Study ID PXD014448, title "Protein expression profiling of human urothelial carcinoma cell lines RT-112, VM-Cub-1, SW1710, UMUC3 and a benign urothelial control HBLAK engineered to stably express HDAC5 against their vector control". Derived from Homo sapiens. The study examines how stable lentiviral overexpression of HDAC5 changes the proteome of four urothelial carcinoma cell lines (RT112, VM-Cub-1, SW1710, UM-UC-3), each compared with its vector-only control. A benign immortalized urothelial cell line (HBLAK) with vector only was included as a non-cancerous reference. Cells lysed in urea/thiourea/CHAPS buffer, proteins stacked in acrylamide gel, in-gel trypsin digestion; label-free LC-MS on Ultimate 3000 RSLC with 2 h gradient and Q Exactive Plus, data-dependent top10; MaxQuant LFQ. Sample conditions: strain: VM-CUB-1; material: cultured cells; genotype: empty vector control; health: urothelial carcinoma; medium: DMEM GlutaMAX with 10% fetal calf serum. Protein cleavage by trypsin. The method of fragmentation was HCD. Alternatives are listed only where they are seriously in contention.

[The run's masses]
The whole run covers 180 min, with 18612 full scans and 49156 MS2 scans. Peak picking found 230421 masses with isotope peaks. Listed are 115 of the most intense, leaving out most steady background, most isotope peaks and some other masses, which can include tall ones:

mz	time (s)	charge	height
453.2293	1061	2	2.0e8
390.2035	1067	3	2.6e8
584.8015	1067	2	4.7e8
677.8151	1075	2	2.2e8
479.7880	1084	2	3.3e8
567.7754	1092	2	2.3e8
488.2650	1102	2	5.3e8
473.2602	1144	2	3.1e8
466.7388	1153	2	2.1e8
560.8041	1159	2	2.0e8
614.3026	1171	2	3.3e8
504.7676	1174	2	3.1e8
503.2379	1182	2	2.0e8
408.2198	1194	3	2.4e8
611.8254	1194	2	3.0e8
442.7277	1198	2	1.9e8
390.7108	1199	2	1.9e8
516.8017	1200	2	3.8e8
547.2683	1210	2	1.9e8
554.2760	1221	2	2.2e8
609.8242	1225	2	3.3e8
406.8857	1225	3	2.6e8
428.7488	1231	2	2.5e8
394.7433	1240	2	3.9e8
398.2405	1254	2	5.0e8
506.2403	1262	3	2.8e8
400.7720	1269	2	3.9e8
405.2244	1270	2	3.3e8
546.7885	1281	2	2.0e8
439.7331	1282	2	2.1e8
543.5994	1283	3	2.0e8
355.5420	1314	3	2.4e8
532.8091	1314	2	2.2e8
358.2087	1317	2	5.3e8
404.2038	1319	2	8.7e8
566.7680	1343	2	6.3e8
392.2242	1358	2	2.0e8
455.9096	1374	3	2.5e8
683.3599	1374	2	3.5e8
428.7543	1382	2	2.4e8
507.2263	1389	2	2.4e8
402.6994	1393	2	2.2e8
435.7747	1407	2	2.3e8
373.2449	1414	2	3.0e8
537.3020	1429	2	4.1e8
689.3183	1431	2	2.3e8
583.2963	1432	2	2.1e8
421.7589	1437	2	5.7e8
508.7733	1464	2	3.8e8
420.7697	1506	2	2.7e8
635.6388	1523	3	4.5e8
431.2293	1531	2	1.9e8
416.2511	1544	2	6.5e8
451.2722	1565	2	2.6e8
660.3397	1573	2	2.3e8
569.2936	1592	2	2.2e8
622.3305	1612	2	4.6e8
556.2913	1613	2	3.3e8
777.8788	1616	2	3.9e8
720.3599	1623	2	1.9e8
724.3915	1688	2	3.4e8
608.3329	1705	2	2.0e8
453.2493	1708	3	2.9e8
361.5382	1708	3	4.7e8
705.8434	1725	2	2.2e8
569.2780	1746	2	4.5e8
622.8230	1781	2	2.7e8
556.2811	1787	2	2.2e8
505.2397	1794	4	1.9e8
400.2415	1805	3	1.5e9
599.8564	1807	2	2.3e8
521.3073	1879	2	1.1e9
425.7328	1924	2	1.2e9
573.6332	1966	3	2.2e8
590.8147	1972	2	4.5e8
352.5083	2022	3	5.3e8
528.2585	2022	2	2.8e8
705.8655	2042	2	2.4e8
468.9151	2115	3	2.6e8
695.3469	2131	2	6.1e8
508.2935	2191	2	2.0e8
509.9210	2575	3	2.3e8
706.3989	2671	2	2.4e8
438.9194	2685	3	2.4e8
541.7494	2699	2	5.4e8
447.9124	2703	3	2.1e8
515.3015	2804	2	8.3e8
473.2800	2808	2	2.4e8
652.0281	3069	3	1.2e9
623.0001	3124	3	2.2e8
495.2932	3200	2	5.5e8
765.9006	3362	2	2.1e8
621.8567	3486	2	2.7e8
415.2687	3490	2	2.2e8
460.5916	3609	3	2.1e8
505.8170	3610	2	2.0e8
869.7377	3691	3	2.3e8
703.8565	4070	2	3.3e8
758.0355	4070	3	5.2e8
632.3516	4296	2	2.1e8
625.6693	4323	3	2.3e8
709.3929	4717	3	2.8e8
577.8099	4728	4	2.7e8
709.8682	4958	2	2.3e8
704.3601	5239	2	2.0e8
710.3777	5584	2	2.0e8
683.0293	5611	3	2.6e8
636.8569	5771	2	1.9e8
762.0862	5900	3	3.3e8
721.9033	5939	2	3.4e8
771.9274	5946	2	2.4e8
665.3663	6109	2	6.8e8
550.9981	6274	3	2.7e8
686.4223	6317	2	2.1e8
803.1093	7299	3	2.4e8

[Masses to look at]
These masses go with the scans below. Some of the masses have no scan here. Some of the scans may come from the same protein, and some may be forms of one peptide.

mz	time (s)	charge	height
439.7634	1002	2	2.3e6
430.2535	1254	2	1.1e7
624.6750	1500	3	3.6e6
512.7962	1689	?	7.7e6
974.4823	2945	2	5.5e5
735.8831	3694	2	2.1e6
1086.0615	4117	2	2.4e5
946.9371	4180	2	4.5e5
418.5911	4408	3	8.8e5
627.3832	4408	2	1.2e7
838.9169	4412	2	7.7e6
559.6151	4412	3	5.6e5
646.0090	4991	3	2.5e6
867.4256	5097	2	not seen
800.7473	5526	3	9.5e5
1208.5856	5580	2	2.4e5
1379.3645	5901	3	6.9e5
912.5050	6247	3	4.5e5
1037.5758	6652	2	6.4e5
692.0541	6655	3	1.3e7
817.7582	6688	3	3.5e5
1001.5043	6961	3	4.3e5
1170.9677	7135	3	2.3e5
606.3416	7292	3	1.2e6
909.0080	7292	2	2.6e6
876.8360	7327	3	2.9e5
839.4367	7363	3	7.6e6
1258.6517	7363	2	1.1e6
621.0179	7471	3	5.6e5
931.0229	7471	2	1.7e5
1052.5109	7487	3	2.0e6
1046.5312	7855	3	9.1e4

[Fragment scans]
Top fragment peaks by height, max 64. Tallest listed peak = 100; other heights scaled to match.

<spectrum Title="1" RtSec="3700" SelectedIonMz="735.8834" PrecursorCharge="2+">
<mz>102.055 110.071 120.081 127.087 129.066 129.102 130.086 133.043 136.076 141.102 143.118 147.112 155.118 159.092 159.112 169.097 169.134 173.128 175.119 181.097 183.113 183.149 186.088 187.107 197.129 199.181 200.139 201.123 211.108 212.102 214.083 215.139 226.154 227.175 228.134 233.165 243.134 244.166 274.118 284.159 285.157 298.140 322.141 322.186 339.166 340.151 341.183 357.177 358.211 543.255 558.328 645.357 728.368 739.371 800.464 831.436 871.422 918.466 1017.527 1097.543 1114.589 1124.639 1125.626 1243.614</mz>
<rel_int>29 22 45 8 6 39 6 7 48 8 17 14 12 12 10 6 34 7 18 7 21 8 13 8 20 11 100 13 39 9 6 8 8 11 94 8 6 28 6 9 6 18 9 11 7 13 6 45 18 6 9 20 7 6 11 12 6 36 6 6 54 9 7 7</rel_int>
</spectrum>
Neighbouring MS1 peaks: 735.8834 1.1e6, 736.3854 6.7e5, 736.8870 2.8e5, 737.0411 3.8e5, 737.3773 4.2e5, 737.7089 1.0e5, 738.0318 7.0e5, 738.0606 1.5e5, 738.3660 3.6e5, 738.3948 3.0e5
Proposed peptides:
1. NLEPVSWSSLNPK | confident
Source protein: Ephrin-B1 (EFNB1, P98172)
Fragment matches: E immonium 102.055 | y1-H2O 129.102 | y1-NH3 130.086 | y1 147.112 | W immonium 159.092 | internal-VS-CO 159.112 | internal-VS-H2O 169.097 | internal-PV-CO 169.134 | internal-SL-CO 173.128 | internal-SL-H2O 183.113 | internal-VS 187.107 | internal-PV 197.129 | a2 200.139 | internal-SL 201.123 | b2-NH3 211.108 | internal-NP 212.102 | internal-LE-CO 215.139 | y2-H2O 226.154 | b2 228.134 | internal-LE 243.134 | y2 244.166 | internal-SW 274.118 | internal-PVS 284.159 | b3-H2O 339.166 | b3-NH3 340.151 | y3-NH3 341.183 | b3 357.177 | y3 358.211 | y5 558.328 | y6 645.357 | y7 831.436 | y8 918.466 | y9 1017.527 | y10 1114.589

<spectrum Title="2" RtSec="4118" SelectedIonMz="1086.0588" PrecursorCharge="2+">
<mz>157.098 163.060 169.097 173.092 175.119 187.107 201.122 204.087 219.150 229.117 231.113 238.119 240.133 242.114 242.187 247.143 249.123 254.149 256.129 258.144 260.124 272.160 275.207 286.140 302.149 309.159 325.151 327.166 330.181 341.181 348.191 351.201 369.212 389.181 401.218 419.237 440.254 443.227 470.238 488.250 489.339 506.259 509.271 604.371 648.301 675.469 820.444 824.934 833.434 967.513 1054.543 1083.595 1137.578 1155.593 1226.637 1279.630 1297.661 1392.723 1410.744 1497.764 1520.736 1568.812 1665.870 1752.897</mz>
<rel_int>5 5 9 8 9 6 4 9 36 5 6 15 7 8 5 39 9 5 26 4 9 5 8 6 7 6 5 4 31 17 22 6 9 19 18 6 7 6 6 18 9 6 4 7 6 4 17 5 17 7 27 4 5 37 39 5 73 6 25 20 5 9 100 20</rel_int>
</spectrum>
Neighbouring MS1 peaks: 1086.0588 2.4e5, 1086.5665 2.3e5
Proposed peptides:
1. VFTASPASIAATSFSEDTLKK | fairly confident
Source protein: Collagen alpha-1(XVII) chain (COL17A1, Q9UMD9)
Fragment matches: internal-PA 169.097 | internal-TA 173.092 | internal-SI 201.122 | a2 219.150 | internal-FT-H2O 231.113 | internal-ASP-H2O 238.119 | internal-TAS-H2O 242.114 | internal-LK 242.187 | b2 247.143 | internal-FT 249.123 | internal-ASI-H2O 254.149 | internal-ASP 256.129 | internal-TAS 260.124 | internal-ASI 272.160 | y2 275.207 | internal-ASPA 327.166 | b3-H2O 330.181 | b3 348.191 | internal-PASI 369.212 | b4-H2O 401.218 | b5-H2O 488.250 | y4 489.339 | b5 506.259 | y5 604.371 | y7 820.444 | y16-NH3++ 824.934 | y16++ 833.434 | y8 967.513 | y9 1054.543 | y10-H2O 1137.578 | y10 1155.593 | y11 1226.637 | y12 1297.661 | y13-H2O 1392.723 | y13 1410.744 | y14 1497.764 | y15 1568.812 | y16 1665.870 | y17 1752.897

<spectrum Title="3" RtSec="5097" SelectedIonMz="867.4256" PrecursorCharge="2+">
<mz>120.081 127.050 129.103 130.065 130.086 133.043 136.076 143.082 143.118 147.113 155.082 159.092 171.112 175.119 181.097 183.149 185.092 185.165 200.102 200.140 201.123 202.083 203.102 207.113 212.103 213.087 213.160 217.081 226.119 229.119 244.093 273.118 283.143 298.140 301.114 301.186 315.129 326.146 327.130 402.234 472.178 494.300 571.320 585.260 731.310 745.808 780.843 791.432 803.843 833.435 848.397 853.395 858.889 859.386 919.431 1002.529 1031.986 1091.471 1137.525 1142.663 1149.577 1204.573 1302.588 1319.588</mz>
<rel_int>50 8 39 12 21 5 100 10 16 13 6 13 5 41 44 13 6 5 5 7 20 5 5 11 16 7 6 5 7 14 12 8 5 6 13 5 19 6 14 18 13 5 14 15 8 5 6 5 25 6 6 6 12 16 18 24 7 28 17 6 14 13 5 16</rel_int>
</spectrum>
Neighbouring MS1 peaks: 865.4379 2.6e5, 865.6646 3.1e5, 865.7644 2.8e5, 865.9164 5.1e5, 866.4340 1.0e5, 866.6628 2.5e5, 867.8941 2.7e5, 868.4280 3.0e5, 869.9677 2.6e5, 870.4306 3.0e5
Proposed peptides:
1. [Carbamidomethyl]-NEGNIFPNPEATFVK | leaning
Source protein: FACT complex subunit SPT16 (SUPT16H, Q9Y5B9), if the peptide is right
Fragment matches: F immonium 120.081 | y1-H2O 129.103 | y1-NH3 130.086 | y1 147.113 | a2 273.118 | b2 301.114 | b4 472.178 | y4 494.300 | b5 585.260 | y7 791.432 | y9 1002.529 | y10 1149.577

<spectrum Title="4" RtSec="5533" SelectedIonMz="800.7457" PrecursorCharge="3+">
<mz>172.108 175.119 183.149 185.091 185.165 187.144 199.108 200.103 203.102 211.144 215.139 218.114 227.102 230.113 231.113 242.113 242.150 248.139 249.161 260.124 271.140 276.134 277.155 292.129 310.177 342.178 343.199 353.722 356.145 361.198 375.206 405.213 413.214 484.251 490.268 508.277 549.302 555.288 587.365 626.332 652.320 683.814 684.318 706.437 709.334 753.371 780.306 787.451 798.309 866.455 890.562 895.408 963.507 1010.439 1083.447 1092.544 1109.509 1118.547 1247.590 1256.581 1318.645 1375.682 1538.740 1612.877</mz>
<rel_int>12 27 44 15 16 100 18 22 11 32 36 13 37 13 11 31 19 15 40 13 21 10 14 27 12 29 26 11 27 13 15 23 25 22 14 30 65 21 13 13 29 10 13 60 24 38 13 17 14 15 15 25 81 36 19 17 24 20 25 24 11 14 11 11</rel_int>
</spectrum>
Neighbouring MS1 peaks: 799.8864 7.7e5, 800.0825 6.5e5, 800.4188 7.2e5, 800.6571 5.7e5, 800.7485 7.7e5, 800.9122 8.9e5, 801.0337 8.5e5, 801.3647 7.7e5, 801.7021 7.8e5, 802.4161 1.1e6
Proposed peptides:
1. LYQLLTQYKESEDAELLWR isolated at M+2 | tentative
2. LYQLLTQ[Deamidated]YKESEDAELLWR isolated at M+1 | doubtful
Either deamidation, or the instrument picked a heavier isotope.
Source protein: Regulator of microtubule dynamics protein 1 (RMDN1, Q96DB5)
Fragment matches, assuming the first: y1 175.119 | a2 249.161 | b2 277.155 | y2 361.198 | b3 405.213 | y4 587.365 | y6 787.451 | y9 1118.547 | y10 1247.590 | y11 1375.682 | y12 1538.740

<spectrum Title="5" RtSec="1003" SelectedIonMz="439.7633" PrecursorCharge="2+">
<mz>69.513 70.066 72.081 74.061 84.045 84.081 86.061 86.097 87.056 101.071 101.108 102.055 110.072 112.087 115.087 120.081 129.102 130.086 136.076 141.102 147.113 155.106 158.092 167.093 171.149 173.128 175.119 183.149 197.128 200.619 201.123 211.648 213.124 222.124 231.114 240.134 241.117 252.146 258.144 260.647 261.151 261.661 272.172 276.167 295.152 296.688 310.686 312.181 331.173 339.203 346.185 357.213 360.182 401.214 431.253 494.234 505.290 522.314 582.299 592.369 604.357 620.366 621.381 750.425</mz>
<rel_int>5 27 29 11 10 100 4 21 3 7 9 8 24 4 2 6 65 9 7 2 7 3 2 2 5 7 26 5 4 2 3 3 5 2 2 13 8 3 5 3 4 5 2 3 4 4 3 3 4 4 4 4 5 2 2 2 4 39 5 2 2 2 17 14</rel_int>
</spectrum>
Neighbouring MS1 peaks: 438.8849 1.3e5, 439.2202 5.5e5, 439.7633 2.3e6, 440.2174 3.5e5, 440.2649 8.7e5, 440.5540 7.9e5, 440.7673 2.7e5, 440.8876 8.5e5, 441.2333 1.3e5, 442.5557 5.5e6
Proposed peptides:
1. KEVPIHR | confident
Source protein: Staphylococcal nuclease domain-containing protein 1 (SND1, Q7KZF4)
Fragment matches: P immonium 70.066 | V immonium 72.081 | E-H2O immonium 84.045 | K-NH3 immonium 84.081 | L/I immonium 86.097 | a1 101.108 | E immonium 102.055 | H immonium 110.072 | R-NH3 immonium 112.087 | y1-NH3 158.092 | y1 175.119 | internal-VP 197.128 | b2-H2O 240.134 | b2-NH3 241.117 | b2 258.144 | y4++ 261.661 | y2-NH3 295.152 | y2 312.181 | b3-H2O 339.203 | b3 357.213 | parent-NH3++ 431.253 | y4-NH3 505.290 | y4 522.314 | y5-NH3 604.357 | y5 621.381 | y6 750.425

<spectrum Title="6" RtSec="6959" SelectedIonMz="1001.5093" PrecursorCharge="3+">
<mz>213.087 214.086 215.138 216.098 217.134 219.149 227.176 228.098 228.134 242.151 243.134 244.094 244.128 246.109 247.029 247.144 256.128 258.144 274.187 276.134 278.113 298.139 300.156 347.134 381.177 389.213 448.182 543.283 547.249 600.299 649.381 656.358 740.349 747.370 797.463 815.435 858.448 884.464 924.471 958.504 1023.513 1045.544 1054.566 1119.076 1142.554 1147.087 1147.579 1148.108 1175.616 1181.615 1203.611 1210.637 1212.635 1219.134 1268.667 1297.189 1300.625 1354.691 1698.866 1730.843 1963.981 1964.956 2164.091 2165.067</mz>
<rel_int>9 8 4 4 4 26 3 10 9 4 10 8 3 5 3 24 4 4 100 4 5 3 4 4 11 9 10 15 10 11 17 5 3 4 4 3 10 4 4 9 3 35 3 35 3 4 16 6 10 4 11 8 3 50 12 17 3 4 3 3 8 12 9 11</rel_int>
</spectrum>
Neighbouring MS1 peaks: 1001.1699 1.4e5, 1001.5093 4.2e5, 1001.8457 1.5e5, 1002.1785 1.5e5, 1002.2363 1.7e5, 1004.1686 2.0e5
Proposed peptides:
1. TSGYGVSLFSSSISSEDILAVLQRDDVR isolated at M+1 | fairly confident
Source protein: Collagen alpha-1(XVII) chain (COL17A1, Q9UMD9)
Fragment matches: internal-IL 227.176 | b3-H2O 228.098 | internal-LQ 242.151 | internal-GVS 244.128 | b3 246.109 | y2 274.187 | internal-GYG 278.113 | y3 389.213 | b5-H2O 448.182 | b6-H2O 547.249 | y11++ 649.381 | b8-H2O 747.370 | y15++ 858.448 | y7-NH3 884.464 | y17++ 958.504 | y19++ 1045.544 | y9-NH3 1054.566 | y20++ 1119.076 | y21++ 1175.616 | y22++ 1219.134 | y23++ 1268.667 | y24++ 1297.189 | y15-NH3 1698.866

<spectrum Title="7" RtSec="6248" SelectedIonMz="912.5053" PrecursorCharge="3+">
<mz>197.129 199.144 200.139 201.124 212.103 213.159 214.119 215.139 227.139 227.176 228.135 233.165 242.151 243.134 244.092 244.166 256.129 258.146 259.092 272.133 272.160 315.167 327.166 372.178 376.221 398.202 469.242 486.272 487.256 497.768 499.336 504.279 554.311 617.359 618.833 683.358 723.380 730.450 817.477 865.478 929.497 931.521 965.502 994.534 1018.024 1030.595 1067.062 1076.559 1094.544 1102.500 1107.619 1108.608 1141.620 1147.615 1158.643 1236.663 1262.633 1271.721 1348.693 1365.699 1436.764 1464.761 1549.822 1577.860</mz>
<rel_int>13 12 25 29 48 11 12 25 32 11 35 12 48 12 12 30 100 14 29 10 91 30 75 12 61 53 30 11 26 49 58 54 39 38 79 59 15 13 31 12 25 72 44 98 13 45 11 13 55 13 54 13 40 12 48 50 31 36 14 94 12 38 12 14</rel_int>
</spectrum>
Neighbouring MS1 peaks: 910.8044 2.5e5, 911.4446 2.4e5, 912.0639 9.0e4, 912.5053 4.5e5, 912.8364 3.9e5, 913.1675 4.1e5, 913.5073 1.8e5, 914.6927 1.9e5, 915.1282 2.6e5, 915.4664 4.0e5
Proposed peptides: none found

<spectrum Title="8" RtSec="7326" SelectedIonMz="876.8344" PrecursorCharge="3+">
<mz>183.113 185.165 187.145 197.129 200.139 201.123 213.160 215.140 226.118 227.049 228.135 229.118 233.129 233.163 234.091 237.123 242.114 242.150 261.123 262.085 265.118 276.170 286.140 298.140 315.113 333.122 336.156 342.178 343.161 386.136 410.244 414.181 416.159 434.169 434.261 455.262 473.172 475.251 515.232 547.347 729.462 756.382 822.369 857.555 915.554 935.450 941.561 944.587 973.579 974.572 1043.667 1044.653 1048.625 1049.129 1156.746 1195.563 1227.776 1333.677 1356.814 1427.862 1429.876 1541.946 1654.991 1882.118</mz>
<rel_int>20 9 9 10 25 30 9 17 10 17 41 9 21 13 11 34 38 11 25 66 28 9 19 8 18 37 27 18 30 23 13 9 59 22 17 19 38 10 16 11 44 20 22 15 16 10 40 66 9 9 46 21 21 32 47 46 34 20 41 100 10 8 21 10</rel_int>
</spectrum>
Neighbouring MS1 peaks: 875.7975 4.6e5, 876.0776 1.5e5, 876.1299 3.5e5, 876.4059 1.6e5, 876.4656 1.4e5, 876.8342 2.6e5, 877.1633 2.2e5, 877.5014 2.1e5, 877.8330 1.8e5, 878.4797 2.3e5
Proposed peptides:
1. TC[Carbamidomethyl]ATVTIGGINIAEALVSKGLATVIR | confident
Source protein: Staphylococcal nuclease domain-containing protein 1 (SND1, Q7KZF4)
Fragment matches: internal-TV-H2O 183.113 | internal-LV-CO 185.165 | internal-TI-CO 187.145 | internal-TI-H2O 197.129 | internal-IN-CO 200.139 | internal-TV 201.123 | internal-LV 213.160 | internal-TI 215.140 | internal-IN 228.135 | a2 234.091 | internal-GLA 242.150 | b2 262.085 | b3-H2O 315.113 | b3 333.122 | internal-GGIN 342.178 | b4-H2O 416.159 | b4 434.169 | b5-H2O 515.232 | y7 729.462 | y8 857.555 | y19++ 941.561 | y9 944.587 | y10 1043.667 | y21++ 1048.625 | y21++ isotope 1049.129 | y11 1156.746 | y12 1227.776 | y13 1356.814 | y14 1427.862 | y16 1654.991 | y19 1882.118

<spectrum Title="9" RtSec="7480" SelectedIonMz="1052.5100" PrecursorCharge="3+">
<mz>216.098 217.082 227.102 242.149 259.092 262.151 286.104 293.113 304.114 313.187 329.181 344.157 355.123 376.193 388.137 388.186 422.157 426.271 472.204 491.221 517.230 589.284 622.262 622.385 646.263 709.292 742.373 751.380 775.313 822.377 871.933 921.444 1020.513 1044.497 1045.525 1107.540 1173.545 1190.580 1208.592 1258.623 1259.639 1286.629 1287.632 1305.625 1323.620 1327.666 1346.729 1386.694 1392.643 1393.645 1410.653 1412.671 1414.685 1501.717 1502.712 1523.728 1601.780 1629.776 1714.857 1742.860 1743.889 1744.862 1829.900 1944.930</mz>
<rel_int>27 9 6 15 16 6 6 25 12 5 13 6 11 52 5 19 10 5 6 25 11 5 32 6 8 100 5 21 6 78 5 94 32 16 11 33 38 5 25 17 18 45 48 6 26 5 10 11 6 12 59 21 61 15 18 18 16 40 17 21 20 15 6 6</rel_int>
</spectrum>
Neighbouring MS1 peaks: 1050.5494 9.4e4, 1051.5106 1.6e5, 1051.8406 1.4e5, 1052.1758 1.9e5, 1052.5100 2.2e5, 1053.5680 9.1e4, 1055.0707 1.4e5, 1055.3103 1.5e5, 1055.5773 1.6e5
Proposed peptides: none found

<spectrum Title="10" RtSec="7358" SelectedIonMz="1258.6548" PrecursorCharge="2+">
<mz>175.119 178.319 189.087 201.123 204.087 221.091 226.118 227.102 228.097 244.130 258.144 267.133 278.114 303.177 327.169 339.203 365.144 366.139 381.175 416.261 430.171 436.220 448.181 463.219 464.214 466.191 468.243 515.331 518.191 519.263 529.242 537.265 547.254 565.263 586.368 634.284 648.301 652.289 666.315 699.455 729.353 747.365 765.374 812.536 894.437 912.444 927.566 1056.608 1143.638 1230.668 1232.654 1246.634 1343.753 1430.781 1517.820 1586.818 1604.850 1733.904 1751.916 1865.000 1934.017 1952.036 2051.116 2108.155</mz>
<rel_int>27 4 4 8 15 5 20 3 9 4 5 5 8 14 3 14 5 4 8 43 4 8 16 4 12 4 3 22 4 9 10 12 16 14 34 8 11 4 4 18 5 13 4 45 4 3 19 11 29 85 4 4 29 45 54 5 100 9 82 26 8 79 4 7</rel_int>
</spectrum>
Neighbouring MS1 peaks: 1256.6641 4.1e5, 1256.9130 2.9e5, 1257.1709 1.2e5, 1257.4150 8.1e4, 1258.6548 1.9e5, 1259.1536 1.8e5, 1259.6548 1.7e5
Proposed peptides:
1. TSGYGVSLFSSSISSEDILAVLQR | confident
Source protein: Collagen alpha-1(XVII) chain (COL17A1, Q9UMD9)
Fragment matches: y1 175.119 | b2 189.087 | internal-SL 201.123 | internal-GY 221.091 | internal-GVS-H2O 226.118 | b3-H2O 228.097 | internal-GVS 244.130 | internal-GYG 278.114 | y2 303.177 | internal-SGYG 365.144 | y3 416.261 | b5-H2O 448.181 | b5 466.191 | y4 515.331 | a6 537.265 | b6-H2O 547.254 | b6 565.263 | y5 586.368 | b7-H2O 634.284 | b7 652.289 | y6 699.455 | b8-H2O 747.365 | b8 765.374 | y7 812.536 | b9-H2O 894.437 | b9 912.444 | y8 927.566 | y9 1056.608 | y10 1143.638 | y11 1230.668 | y12 1343.753 | y13 1430.781 | y14 1517.820 | y15 1604.850 | y16-H2O 1733.904 | y16 1751.916 | y17 1865.000 | y18-H2O 1934.017 | y18 1952.036 | y19 2051.116

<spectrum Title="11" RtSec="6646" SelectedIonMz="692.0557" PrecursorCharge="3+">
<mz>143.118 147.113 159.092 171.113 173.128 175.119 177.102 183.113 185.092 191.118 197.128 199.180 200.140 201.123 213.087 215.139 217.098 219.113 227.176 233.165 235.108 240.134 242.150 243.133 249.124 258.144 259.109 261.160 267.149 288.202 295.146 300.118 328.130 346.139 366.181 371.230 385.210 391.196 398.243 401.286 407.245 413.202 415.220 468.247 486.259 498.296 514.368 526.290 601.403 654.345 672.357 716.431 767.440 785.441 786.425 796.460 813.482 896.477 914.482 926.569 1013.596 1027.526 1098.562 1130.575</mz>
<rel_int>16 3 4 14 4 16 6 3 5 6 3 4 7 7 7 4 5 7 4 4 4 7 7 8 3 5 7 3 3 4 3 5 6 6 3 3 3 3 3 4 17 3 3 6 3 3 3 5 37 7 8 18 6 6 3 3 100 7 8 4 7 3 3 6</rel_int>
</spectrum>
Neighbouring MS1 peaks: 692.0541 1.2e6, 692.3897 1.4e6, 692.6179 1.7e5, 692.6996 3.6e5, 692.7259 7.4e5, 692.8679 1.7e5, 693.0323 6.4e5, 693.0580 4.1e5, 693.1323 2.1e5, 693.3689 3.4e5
Proposed peptides:
1. EKLDSVIEFSIPDSLLIR | confident
Source protein: Adenylate kinase 2, mitochondrial (AK2, P54819)
Fragment matches: internal-SI-CO 173.128 | y1 175.119 | internal-SI-H2O 183.113 | internal-PD-CO 185.092 | internal-LL-CO 199.180 | internal-SI 201.123 | internal-PD 213.087 | internal-IE-CO 215.139 | internal-FS-H2O 217.098 | internal-LL 227.176 | internal-FS 235.108 | b2-H2O 240.134 | internal-IE 243.133 | b2 258.144 | y2 288.202 | internal-PDS 300.118 | b3 371.230 | y7-H2O++ 398.243 | y3 401.286 | y7++ 407.245 | internal-SIPD 413.202 | internal-LDSV 415.220 | b4-H2O 468.247 | b4 486.259 | y9-H2O++ 498.296 | y4 514.368 | internal-PDSLL 526.290 | y5 601.403 | b6-H2O 654.345 | b6 672.357 | y6 716.431 | b7 785.441 | y7-NH3 796.460 | y7 813.482 | b8-H2O 896.477 | b8 914.482 | y8 926.569 | y9 1013.596 | b10-H2O 1130.575

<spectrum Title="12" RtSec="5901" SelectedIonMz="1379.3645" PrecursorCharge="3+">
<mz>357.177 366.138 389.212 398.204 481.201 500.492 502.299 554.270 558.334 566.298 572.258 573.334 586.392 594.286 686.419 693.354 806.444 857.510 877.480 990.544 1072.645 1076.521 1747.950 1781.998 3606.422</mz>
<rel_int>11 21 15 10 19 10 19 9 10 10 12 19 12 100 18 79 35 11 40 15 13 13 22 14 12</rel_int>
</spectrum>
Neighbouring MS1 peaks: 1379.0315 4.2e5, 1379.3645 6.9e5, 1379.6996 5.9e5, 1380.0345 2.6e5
Proposed peptides:
1. DIQNTQC[Carbamidomethyl]LLNVEHLSAGC[Carbamidomethyl]PHVTLQFADSKGDVGLGLVK isolated at M+2 | tentative
2. DIQNTQC[Carbamidomethyl]LLN[Deamidated]VEHLSAGC[Carbamidomethyl]PHVTLQFADSKGDVGLGLVK isolated at M+1 | doubtful
Either deamidation, or the instrument picked a heavier isotope.
Source protein: Staphylococcal nuclease domain-containing protein 1 (SND1, Q7KZF4), if the peptide is right
Fragment matches, assuming the first: b3 357.177 | b5 572.258 | y6 586.392 | y9 857.510 | y11 1072.645 | y17 1747.950

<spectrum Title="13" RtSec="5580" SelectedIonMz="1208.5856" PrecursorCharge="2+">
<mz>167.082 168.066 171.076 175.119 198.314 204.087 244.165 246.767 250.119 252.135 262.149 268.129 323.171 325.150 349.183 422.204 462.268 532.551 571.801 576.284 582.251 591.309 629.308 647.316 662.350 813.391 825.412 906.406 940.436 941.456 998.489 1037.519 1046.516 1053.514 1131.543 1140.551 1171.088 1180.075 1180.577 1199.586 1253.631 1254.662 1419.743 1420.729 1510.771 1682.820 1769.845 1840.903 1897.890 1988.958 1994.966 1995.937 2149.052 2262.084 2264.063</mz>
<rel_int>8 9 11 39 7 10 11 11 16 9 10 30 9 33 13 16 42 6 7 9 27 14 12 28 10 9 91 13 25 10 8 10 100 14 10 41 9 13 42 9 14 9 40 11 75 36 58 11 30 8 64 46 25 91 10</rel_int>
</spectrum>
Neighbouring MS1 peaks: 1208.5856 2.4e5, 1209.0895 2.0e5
Proposed peptides:
1. GPP[Oxidation]GPPGASGDGSLLSLDYAELSSR | leaning
Source protein: Collagen alpha-1(XVII) chain (COL17A1, Q9UMD9), if the peptide is right
Fragment matches: internal-P[Oxidation]G 171.076 | y1 175.119 | b3-H2O 250.119 | internal-GPP 252.135 | y2 262.149 | b3 268.129 | internal-PPGA 323.171 | b4 325.150 | y3 349.183 | b5 422.204 | y4 462.268 | b7 576.284 | y5 591.309 | b8-H2O 629.308 | b8 647.316 | y6 662.350 | y7 825.412 | b11 906.406 | y8 940.436 | y21-H2O++ 1037.519 | y21++ 1046.516 | y9 1053.514 | y23++ 1131.543 | y10 1140.551 | y24++ 1180.075 | parent-H2O++ 1199.586 | y11 1253.631 | y14 1510.771 | y16 1682.820 | y17 1769.845 | y18 1840.903 | y19 1897.890 | y20 1994.966 | y22 2149.052 | y23 2262.084

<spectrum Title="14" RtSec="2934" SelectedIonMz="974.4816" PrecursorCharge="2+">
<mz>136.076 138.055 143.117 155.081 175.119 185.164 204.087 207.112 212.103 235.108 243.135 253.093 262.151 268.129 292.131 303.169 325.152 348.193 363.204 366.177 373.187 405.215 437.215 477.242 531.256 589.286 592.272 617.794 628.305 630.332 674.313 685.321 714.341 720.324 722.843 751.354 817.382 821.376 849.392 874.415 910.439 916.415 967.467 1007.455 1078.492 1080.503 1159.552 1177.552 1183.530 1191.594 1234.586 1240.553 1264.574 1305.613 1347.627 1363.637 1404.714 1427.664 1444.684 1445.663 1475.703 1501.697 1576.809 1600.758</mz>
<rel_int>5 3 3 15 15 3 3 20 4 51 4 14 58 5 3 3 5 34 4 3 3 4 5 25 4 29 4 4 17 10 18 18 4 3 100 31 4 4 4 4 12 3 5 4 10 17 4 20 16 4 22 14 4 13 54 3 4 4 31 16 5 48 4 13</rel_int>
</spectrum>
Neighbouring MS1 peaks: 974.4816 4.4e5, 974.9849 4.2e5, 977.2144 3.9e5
Proposed peptides:
1. SFIVGPP[Oxidation]GPP[Oxidation]GPQGPPGDSR | fairly confident
Source protein: Collagen alpha-1(XVII) chain (COL17A1, Q9UMD9)
Fragment matches: internal-GP 155.081 | y1 175.119 | a2 207.112 | b2 235.108 | y2 262.151 | internal-GPP[Oxidation] 268.129 | internal-GPP[Oxidation]G 325.152 | b3 348.193 | internal-PQGPP 477.242 | y5 531.256 | y12++ 589.286 | y13++ 617.794 | y6 628.305 | y14++ 674.313 | y7 685.321 | y15-NH3++ 714.341 | y15++ 722.843 | y16++ 751.354 | y9 910.439 | y10 967.467 | y11 1080.503 | y12-H2O 1159.552 | y12 1177.552 | y13 1234.586 | y14 1347.627 | y15-NH3 1427.664 | y15 1444.684 | y16 1501.697 | y17 1600.758

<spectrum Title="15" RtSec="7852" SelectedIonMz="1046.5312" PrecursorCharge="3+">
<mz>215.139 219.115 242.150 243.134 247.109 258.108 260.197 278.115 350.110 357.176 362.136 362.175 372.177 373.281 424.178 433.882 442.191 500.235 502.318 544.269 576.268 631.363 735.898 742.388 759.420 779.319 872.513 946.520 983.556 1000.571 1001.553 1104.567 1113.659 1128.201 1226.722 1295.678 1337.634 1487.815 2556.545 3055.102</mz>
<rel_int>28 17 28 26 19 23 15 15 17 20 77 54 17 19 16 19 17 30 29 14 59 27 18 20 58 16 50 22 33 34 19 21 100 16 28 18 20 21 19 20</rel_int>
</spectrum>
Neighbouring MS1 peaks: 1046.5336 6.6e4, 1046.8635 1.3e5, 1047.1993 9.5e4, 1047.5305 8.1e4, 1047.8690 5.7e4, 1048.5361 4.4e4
Proposed peptides:
1. TLM[Oxidation]VDPSQEVQENYNFLLQLQEELLK | fairly confident
Source protein: FACT complex subunit SPT16 (SUPT16H, Q9Y5B9)
Fragment matches: b2 215.139 | internal-M[Oxidation]V-CO 219.115 | internal-LQ 242.150 | internal-EL 243.134 | internal-M[Oxidation]V 247.109 | internal-QE 258.108 | y2 260.197 | internal-NY 278.115 | internal-QEV 357.176 | internal-M[Oxidation]VD 362.136 | b3 362.175 | internal-EEL 372.177 | y3 373.281 | internal-PSQE 442.191 | internal-LQEE 500.235 | y4 502.318 | b5 576.268 | y5 631.363 | y6-NH3 742.388 | y6 759.420 | y7 872.513 | y8-NH3 983.556 | y8 1000.571 | y9 1113.659 | y10 1226.722

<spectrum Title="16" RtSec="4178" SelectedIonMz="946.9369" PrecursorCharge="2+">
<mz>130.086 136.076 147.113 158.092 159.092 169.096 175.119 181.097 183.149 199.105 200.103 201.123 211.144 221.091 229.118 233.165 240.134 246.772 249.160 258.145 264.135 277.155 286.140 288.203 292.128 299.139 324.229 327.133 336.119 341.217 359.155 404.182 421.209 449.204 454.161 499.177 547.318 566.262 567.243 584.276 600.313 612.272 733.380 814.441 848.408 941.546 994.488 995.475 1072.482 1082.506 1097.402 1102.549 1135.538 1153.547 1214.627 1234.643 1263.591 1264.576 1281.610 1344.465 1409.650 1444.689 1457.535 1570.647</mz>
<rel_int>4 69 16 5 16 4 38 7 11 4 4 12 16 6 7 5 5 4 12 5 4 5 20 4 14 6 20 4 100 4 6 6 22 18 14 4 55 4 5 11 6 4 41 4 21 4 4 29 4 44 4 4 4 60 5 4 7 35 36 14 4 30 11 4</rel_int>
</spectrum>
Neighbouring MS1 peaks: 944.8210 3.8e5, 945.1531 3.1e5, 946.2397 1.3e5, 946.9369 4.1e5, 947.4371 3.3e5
Proposed peptides:
1. YGDLYQASFDADSATLR | confident
Source protein: Integrator complex subunit 7 (INTS7, Q9NVH2)
Fragment matches: Y immonium 136.076 | y1-NH3 158.092 | y1 175.119 | internal-QA 200.103 | internal-DL-CO 201.123 | b2 221.091 | internal-DL 229.118 | internal-LY-CO 249.160 | internal-YQ-CO 264.135 | internal-LY 277.155 | internal-GDL 286.140 | y2 288.203 | internal-YQ 292.128 | b3 336.119 | a4 421.209 | b4 449.204 | y5 547.318 | b5 612.272 | y7 733.380 | y8 848.408 | y9 995.475 | y10 1082.506 | y11-H2O 1135.538 | y11 1153.547 | y12-H2O 1263.591 | y12-NH3 1264.576 | y12 1281.610 | y13 1444.689

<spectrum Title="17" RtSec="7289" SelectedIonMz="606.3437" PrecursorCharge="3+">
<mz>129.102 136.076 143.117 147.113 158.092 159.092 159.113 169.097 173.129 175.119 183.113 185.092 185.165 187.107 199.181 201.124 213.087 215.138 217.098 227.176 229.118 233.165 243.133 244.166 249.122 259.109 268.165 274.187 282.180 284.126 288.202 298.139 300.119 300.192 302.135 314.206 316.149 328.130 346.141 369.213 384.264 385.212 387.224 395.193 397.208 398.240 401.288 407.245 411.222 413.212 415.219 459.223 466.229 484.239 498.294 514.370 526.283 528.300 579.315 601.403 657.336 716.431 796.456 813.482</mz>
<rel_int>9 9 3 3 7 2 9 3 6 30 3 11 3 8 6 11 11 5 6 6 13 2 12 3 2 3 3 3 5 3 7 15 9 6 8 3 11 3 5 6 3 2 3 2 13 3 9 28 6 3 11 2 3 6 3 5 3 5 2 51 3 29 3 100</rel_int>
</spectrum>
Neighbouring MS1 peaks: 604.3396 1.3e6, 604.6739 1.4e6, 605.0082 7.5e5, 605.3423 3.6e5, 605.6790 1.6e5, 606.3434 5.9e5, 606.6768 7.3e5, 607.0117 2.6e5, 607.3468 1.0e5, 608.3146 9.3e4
Compared with scan 11, this peptide measures about 257.14 Da lighter. Shared peaks include that scan's y1, y2, y3, y4, y5, y6, y7 and y7++. Shifted by that mass: that scan's b4 to 229.118 (b2 here), b6 to 415.219 (b4 here), b7 to 528.300 (b5 here).
Proposed peptides:
1. LDSVIEFSIPDSLLIR | confident
Source protein: Adenylate kinase 2, mitochondrial (AK2, P54819)
Fragment matches: y1-NH3 158.092 | internal-SV-CO 159.113 | internal-SV-H2O 169.097 | y1 175.119 | internal-PD-CO 185.092 | internal-SV 187.107 | internal-LL-CO 199.181 | a2 201.124 | internal-PD 213.087 | internal-IE-CO 215.138 | internal-LL 227.176 | b2 229.118 | internal-IE 243.133 | internal-SVI-H2O 282.180 | internal-DSV-H2O 284.126 | y2 288.202 | b3-H2O 298.139 | internal-PDS 300.119 | internal-SVI 300.192 | internal-DSV 302.135 | internal-SLL 314.206 | b3 316.149 | y3-NH3 384.264 | a4 387.224 | b4-H2O 397.208 | y7-H2O++ 398.240 | y3 401.288 | y7++ 407.245 | b4 415.219 | y9-H2O++ 498.294 | y4 514.370 | internal-PDSLL 526.283 | b5 528.300 | y5 601.403 | y6 716.431 | y7-NH3 796.456 | y7 813.482

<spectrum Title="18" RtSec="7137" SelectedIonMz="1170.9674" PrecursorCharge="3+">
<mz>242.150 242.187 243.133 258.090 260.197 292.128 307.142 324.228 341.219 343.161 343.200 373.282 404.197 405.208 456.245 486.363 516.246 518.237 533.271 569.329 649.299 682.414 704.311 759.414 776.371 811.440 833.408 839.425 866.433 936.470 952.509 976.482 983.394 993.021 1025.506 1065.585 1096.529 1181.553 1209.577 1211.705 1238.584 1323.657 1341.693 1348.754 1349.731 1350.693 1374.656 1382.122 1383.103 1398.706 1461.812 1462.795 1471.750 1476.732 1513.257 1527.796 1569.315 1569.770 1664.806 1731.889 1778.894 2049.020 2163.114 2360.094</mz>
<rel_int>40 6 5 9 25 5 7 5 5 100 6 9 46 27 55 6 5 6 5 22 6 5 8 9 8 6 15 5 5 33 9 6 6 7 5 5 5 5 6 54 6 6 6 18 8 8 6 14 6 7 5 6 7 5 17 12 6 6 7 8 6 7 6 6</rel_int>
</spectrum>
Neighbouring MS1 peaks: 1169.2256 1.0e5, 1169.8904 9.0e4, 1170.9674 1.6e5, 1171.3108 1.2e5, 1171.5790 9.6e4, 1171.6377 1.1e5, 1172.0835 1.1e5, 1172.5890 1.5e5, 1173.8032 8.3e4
Proposed peptides:
1. DVQIILESC[Carbamidomethyl]HN[Deamidated]QNILGTILHPNGNITELLLK | doubtful
2. DVQIILESC[Carbamidomethyl]HNQNILGTILHPNGNITELLLK isolated at M+1 | doubtful
3. DVQIILESC[Carbamidomethyl]HNQN[Deamidated]ILGTILHPNGNITELLLK | doubtful
Source protein: Staphylococcal nuclease domain-containing protein 1 (SND1, Q7KZF4), if the peptide is right
Fragment matches, assuming the first: internal-QI 242.150 | y2-H2O 242.187 | internal-LE 243.133 | y2 260.197 | internal-VQI 341.219 | b3 343.161 | y3 373.282 | b4 456.245 | y4 486.363 | b5 569.329 | b6 682.414 | b14++ 833.408 | b18++ 1025.506 | y11 1211.705 | b24++ 1341.693 | y12 1348.754 | y24++ 1350.693 | y26-H2O++ 1462.795 | y26++ 1471.750 | b27++ 1513.257 | b28++ 1569.770 | b15 1778.894 | b19 2163.114

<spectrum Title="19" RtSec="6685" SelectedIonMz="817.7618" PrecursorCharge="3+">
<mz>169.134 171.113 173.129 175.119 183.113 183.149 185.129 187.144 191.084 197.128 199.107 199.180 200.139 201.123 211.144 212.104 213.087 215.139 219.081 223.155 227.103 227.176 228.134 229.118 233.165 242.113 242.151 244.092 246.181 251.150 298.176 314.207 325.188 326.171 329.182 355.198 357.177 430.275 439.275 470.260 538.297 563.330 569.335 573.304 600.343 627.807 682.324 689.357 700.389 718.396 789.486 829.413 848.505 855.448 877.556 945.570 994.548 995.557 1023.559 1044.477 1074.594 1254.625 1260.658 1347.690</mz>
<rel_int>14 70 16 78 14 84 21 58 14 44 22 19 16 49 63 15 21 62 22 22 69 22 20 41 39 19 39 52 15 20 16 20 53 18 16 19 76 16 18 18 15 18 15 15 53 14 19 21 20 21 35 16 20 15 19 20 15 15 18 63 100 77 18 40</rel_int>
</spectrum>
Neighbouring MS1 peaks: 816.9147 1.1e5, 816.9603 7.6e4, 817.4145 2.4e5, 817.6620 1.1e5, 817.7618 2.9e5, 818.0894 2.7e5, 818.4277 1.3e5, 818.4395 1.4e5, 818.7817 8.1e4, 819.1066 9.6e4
Proposed peptides:
1. GIASLTAASTPLNPLSFQC[Carbamidomethyl]EFVK | fairly confident
Source protein: Integrator complex subunit 7 (INTS7, Q9NVH2)
Fragment matches: b2 171.113 | y3++ 197.128 | b3 242.151 | y2 246.181 | b4 329.182 | y10++ 627.807 | y5 682.324 | b10-H2O 855.448 | y8 1044.477 | y10 1254.625

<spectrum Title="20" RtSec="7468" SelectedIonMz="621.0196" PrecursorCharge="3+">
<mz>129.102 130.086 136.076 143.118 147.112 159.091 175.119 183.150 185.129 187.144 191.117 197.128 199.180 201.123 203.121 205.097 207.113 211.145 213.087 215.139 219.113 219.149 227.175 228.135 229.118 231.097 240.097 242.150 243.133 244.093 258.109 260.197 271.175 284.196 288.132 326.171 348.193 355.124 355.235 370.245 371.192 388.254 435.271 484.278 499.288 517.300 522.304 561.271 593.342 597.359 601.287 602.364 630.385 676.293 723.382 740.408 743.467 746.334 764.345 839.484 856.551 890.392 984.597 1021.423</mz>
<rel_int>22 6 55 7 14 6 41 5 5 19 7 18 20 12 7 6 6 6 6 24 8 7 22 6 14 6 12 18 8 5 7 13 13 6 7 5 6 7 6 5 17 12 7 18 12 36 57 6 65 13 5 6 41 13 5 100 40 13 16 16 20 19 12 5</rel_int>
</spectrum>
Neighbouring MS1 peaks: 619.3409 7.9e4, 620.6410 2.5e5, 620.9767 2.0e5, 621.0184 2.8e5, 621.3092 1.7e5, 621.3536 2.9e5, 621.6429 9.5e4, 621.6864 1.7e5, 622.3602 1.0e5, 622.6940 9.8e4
Proposed peptides:
1. LTEADAYLQILIEQLK | fairly confident
Source protein: Oxysterol-binding protein-related protein 9 (OSBPL9, Q96SU4)
Fragment matches: y1-H2O 129.102 | y1-NH3 130.086 | Y immonium 136.076 | y1 147.112 | a2 187.144 | b2-H2O 197.128 | b2 215.139 | internal-ADA 258.109 | y2 260.197 | b3-H2O 326.171 | internal-AYL 348.193 | internal-LQI 355.235 | y3-H2O 370.245 | internal-IEQ 371.192 | y3 388.254 | internal-LIEQ 484.278 | y4-H2O 499.288 | y4 517.300 | b6 601.287 | y5 630.385 | y6 743.467 | b7-H2O 746.334 | b7 764.345 | y7 856.551 | y8 984.597

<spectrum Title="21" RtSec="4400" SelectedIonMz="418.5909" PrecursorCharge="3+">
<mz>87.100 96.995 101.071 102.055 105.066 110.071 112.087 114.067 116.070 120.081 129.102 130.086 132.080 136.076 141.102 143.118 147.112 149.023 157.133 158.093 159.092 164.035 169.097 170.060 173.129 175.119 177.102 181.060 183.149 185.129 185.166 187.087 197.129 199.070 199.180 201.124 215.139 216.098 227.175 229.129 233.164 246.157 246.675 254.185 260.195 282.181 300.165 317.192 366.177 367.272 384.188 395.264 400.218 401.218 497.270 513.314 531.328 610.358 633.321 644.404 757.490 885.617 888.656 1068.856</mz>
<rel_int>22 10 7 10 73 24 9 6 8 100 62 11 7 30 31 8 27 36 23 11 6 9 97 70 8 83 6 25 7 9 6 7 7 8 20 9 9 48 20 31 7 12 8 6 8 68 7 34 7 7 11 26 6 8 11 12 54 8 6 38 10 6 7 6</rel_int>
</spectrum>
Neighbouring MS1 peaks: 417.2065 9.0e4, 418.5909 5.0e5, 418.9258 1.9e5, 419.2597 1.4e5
Proposed peptides:
1. SQPAILLLTAAR | confident
Source protein: Torsin-1A-interacting protein 1 (TOR1AIP1, Q5JTV8)
Fragment matches: Q immonium 101.071 | R-NH3 immonium 112.087 | y1-NH3 158.093 | y1 175.119 | b2-NH3 199.070 | b2 216.098 | y2-NH3 229.129 | y2 246.157 | internal-PAI 282.181 | y3-NH3 300.165 | y3 317.192 | b4-H2O 366.177 | b4 384.188 | internal-PAIL 395.264 | y4-NH3 401.218 | b5 497.270 | y5-H2O 513.314 | y5 531.328 | b6 610.358 | y6 644.404 | y7 757.490

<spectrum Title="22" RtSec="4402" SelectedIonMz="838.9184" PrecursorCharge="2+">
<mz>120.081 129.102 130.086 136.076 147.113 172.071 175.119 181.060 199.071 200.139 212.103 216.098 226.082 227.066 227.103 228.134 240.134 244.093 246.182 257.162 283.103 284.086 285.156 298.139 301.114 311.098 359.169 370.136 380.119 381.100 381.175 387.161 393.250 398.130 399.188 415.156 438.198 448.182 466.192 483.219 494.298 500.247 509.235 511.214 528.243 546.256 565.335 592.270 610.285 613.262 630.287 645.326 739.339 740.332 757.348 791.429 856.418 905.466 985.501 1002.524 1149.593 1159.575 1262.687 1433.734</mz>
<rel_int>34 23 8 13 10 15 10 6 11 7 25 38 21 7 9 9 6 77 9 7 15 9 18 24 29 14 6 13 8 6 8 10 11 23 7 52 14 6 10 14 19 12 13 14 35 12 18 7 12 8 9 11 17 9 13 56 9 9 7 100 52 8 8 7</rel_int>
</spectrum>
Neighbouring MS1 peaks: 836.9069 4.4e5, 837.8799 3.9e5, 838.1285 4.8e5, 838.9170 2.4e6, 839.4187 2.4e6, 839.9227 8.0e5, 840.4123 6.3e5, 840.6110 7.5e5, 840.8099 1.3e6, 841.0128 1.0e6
Proposed peptides:
1. NEGNIFPNPEATFVK | confident
Source protein: FACT complex subunit SPT16 (SUPT16H, Q9Y5B9)
Fragment matches: F immonium 120.081 | y1-H2O 129.102 | y1-NH3 130.086 | y1 147.113 | internal-GN 172.071 | internal-NI-CO 200.139 | internal-PN 212.103 | a2 216.098 | b2-H2O 226.082 | b2-NH3 227.066 | internal-PE 227.103 | internal-NI 228.134 | b2 244.093 | y2 246.182 | b3-H2O 283.103 | b3-NH3 284.086 | internal-GNI 285.156 | internal-PEA 298.139 | b3 301.114 | internal-FPN 359.169 | a4 387.161 | y3 393.250 | b4-NH3 398.130 | internal-PEAT 399.188 | b4 415.156 | internal-PNPE 438.198 | y4 494.298 | a5 500.247 | internal-PNPEA 509.235 | b5-NH3 511.214 | b5 528.243 | internal-PEATF 546.256 | y5 565.335 | internal-PNPEAT 610.285 | internal-PEATFV 645.326 | y7 791.429 | y8 905.466 | y9-NH3 985.501 | y9 1002.524 | y10 1149.593 | y11 1262.687 | y13 1433.734

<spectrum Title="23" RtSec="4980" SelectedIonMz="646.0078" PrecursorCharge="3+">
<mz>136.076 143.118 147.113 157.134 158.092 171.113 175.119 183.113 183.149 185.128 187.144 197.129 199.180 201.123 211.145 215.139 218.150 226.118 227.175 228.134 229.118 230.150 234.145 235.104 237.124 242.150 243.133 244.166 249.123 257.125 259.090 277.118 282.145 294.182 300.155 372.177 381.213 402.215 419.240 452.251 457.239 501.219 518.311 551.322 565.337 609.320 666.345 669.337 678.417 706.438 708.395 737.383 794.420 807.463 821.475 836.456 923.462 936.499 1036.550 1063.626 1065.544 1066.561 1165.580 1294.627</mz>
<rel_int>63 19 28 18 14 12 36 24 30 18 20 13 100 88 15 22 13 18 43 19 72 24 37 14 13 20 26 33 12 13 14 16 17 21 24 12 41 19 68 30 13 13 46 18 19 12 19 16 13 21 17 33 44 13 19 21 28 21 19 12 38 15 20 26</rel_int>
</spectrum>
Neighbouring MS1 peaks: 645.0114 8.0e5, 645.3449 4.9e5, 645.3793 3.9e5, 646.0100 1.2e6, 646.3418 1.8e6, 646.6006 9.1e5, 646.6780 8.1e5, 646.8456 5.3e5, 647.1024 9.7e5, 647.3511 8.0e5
Proposed peptides:
1. VEALTKEELEFEVPFR | confident
Source protein: FACT complex subunit SPT16 (SUPT16H, Q9Y5B9)
Fragment matches: y1-NH3 158.092 | y1 175.119 | a2 201.123 | b2 229.118 | b3-H2O 282.145 | b3 300.155 | internal-EEL 372.177 | y3-NH3 402.215 | y3 419.240 | internal-EELE 501.219 | y4 518.311 | y6 794.420 | y7 923.462 | y8 1036.550 | y9 1165.580 | y10 1294.627

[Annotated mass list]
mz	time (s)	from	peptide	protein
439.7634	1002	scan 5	KEVPIHR	SND1
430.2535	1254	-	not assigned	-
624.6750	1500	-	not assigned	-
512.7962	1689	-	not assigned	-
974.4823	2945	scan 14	SFIVGPP[Oxidation]GPP[Oxidation]GPQGPPGDSR	COL17A1
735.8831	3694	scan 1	NLEPVSWSSLNPK	EFNB1
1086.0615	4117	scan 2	VFTASPASIAATSFSEDTLKK	COL17A1
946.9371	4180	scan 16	YGDLYQASFDADSATLR	INTS7
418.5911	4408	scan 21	SQPAILLLTAAR	TOR1AIP1
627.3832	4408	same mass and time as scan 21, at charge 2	SQPAILLLTAAR	TOR1AIP1
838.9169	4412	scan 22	NEGNIFPNPEATFVK	SUPT16H
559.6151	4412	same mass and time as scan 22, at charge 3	NEGNIFPNPEATFVK	SUPT16H
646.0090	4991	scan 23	VEALTKEELEFEVPFR	SUPT16H
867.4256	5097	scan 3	[Carbamidomethyl]-NEGNIFPNPEATFVK (uncertain)	SUPT16H, if the peptide is right
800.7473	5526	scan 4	LYQLLTQYKESEDAELLWR isolated at M+2 (uncertain)	RMDN1
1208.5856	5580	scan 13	GPP[Oxidation]GPPGASGDGSLLSLDYAELSSR (uncertain)	COL17A1, if the peptide is right
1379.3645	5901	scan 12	DIQNTQC[Carbamidomethyl]LLNVEHLSAGC[Carbamidomethyl]PHVTLQFADSKGDVGLGLVK isolated at M+2 (only a guess)	SND1, if the peptide is right
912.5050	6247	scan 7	not assigned	-
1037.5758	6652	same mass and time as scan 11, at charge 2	EKLDSVIEFSIPDSLLIR	AK2
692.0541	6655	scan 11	EKLDSVIEFSIPDSLLIR	AK2
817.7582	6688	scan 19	GIASLTAASTPLNPLSFQC[Carbamidomethyl]EFVK	INTS7
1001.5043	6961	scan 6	TSGYGVSLFSSSISSEDILAVLQRDDVR isolated at M+1	COL17A1
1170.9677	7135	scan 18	DVQIILESC[Carbamidomethyl]HN[Deamidated]QNILGTILHPNGNITELLLK (only a guess)	SND1, if the peptide is right
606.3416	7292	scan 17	LDSVIEFSIPDSLLIR	AK2
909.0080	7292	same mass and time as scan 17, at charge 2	LDSVIEFSIPDSLLIR	AK2
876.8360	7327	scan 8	TC[Carbamidomethyl]ATVTIGGINIAEALVSKGLATVIR	SND1
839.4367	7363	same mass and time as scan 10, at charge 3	TSGYGVSLFSSSISSEDILAVLQR	COL17A1
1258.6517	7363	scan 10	TSGYGVSLFSSSISSEDILAVLQR	COL17A1
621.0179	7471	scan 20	LTEADAYLQILIEQLK	OSBPL9
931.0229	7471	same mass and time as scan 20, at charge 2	LTEADAYLQILIEQLK	OSBPL9
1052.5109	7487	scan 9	not assigned	-
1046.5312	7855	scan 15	TLM[Oxidation]VDPSQEVQENYNFLLQLQEELLK	SUPT16H

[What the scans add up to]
- Scans 2, 6, 10 and 14: 4 peptides of Collagen alpha-1(XVII) chain (COL17A1, Q9UMD9). These scans cover residues 370-390, 1070-1097 and 1261-1280 of its 1497 residues. Scan 13 may belong here too.
- Scans 5 and 8: 2 peptides of Staphylococcal nuclease domain-containing protein 1 (SND1, Q7KZF4). These scans cover residues 439-464 and 497-503 of its 910 residues. Scans 12 and 18 may belong here too.
- Scans 11 and 17: 2 peptides of Adenylate kinase 2, mitochondrial (AK2, P54819). These scans cover residues 120-137 of its 239 residues.
- Scans 15, 22 and 23: 3 peptides of FACT complex subunit SPT16 (SUPT16H, Q9Y5B9). These scans cover residues 289-314, 582-596 and 787-802 of its 1047 residues. Scan 3 may belong here too.
- Scans 16 and 19: 2 peptides of Integrator complex subunit 7 (INTS7, Q9NVH2). These scans cover residues 600-622 and 685-701 of its 962 residues.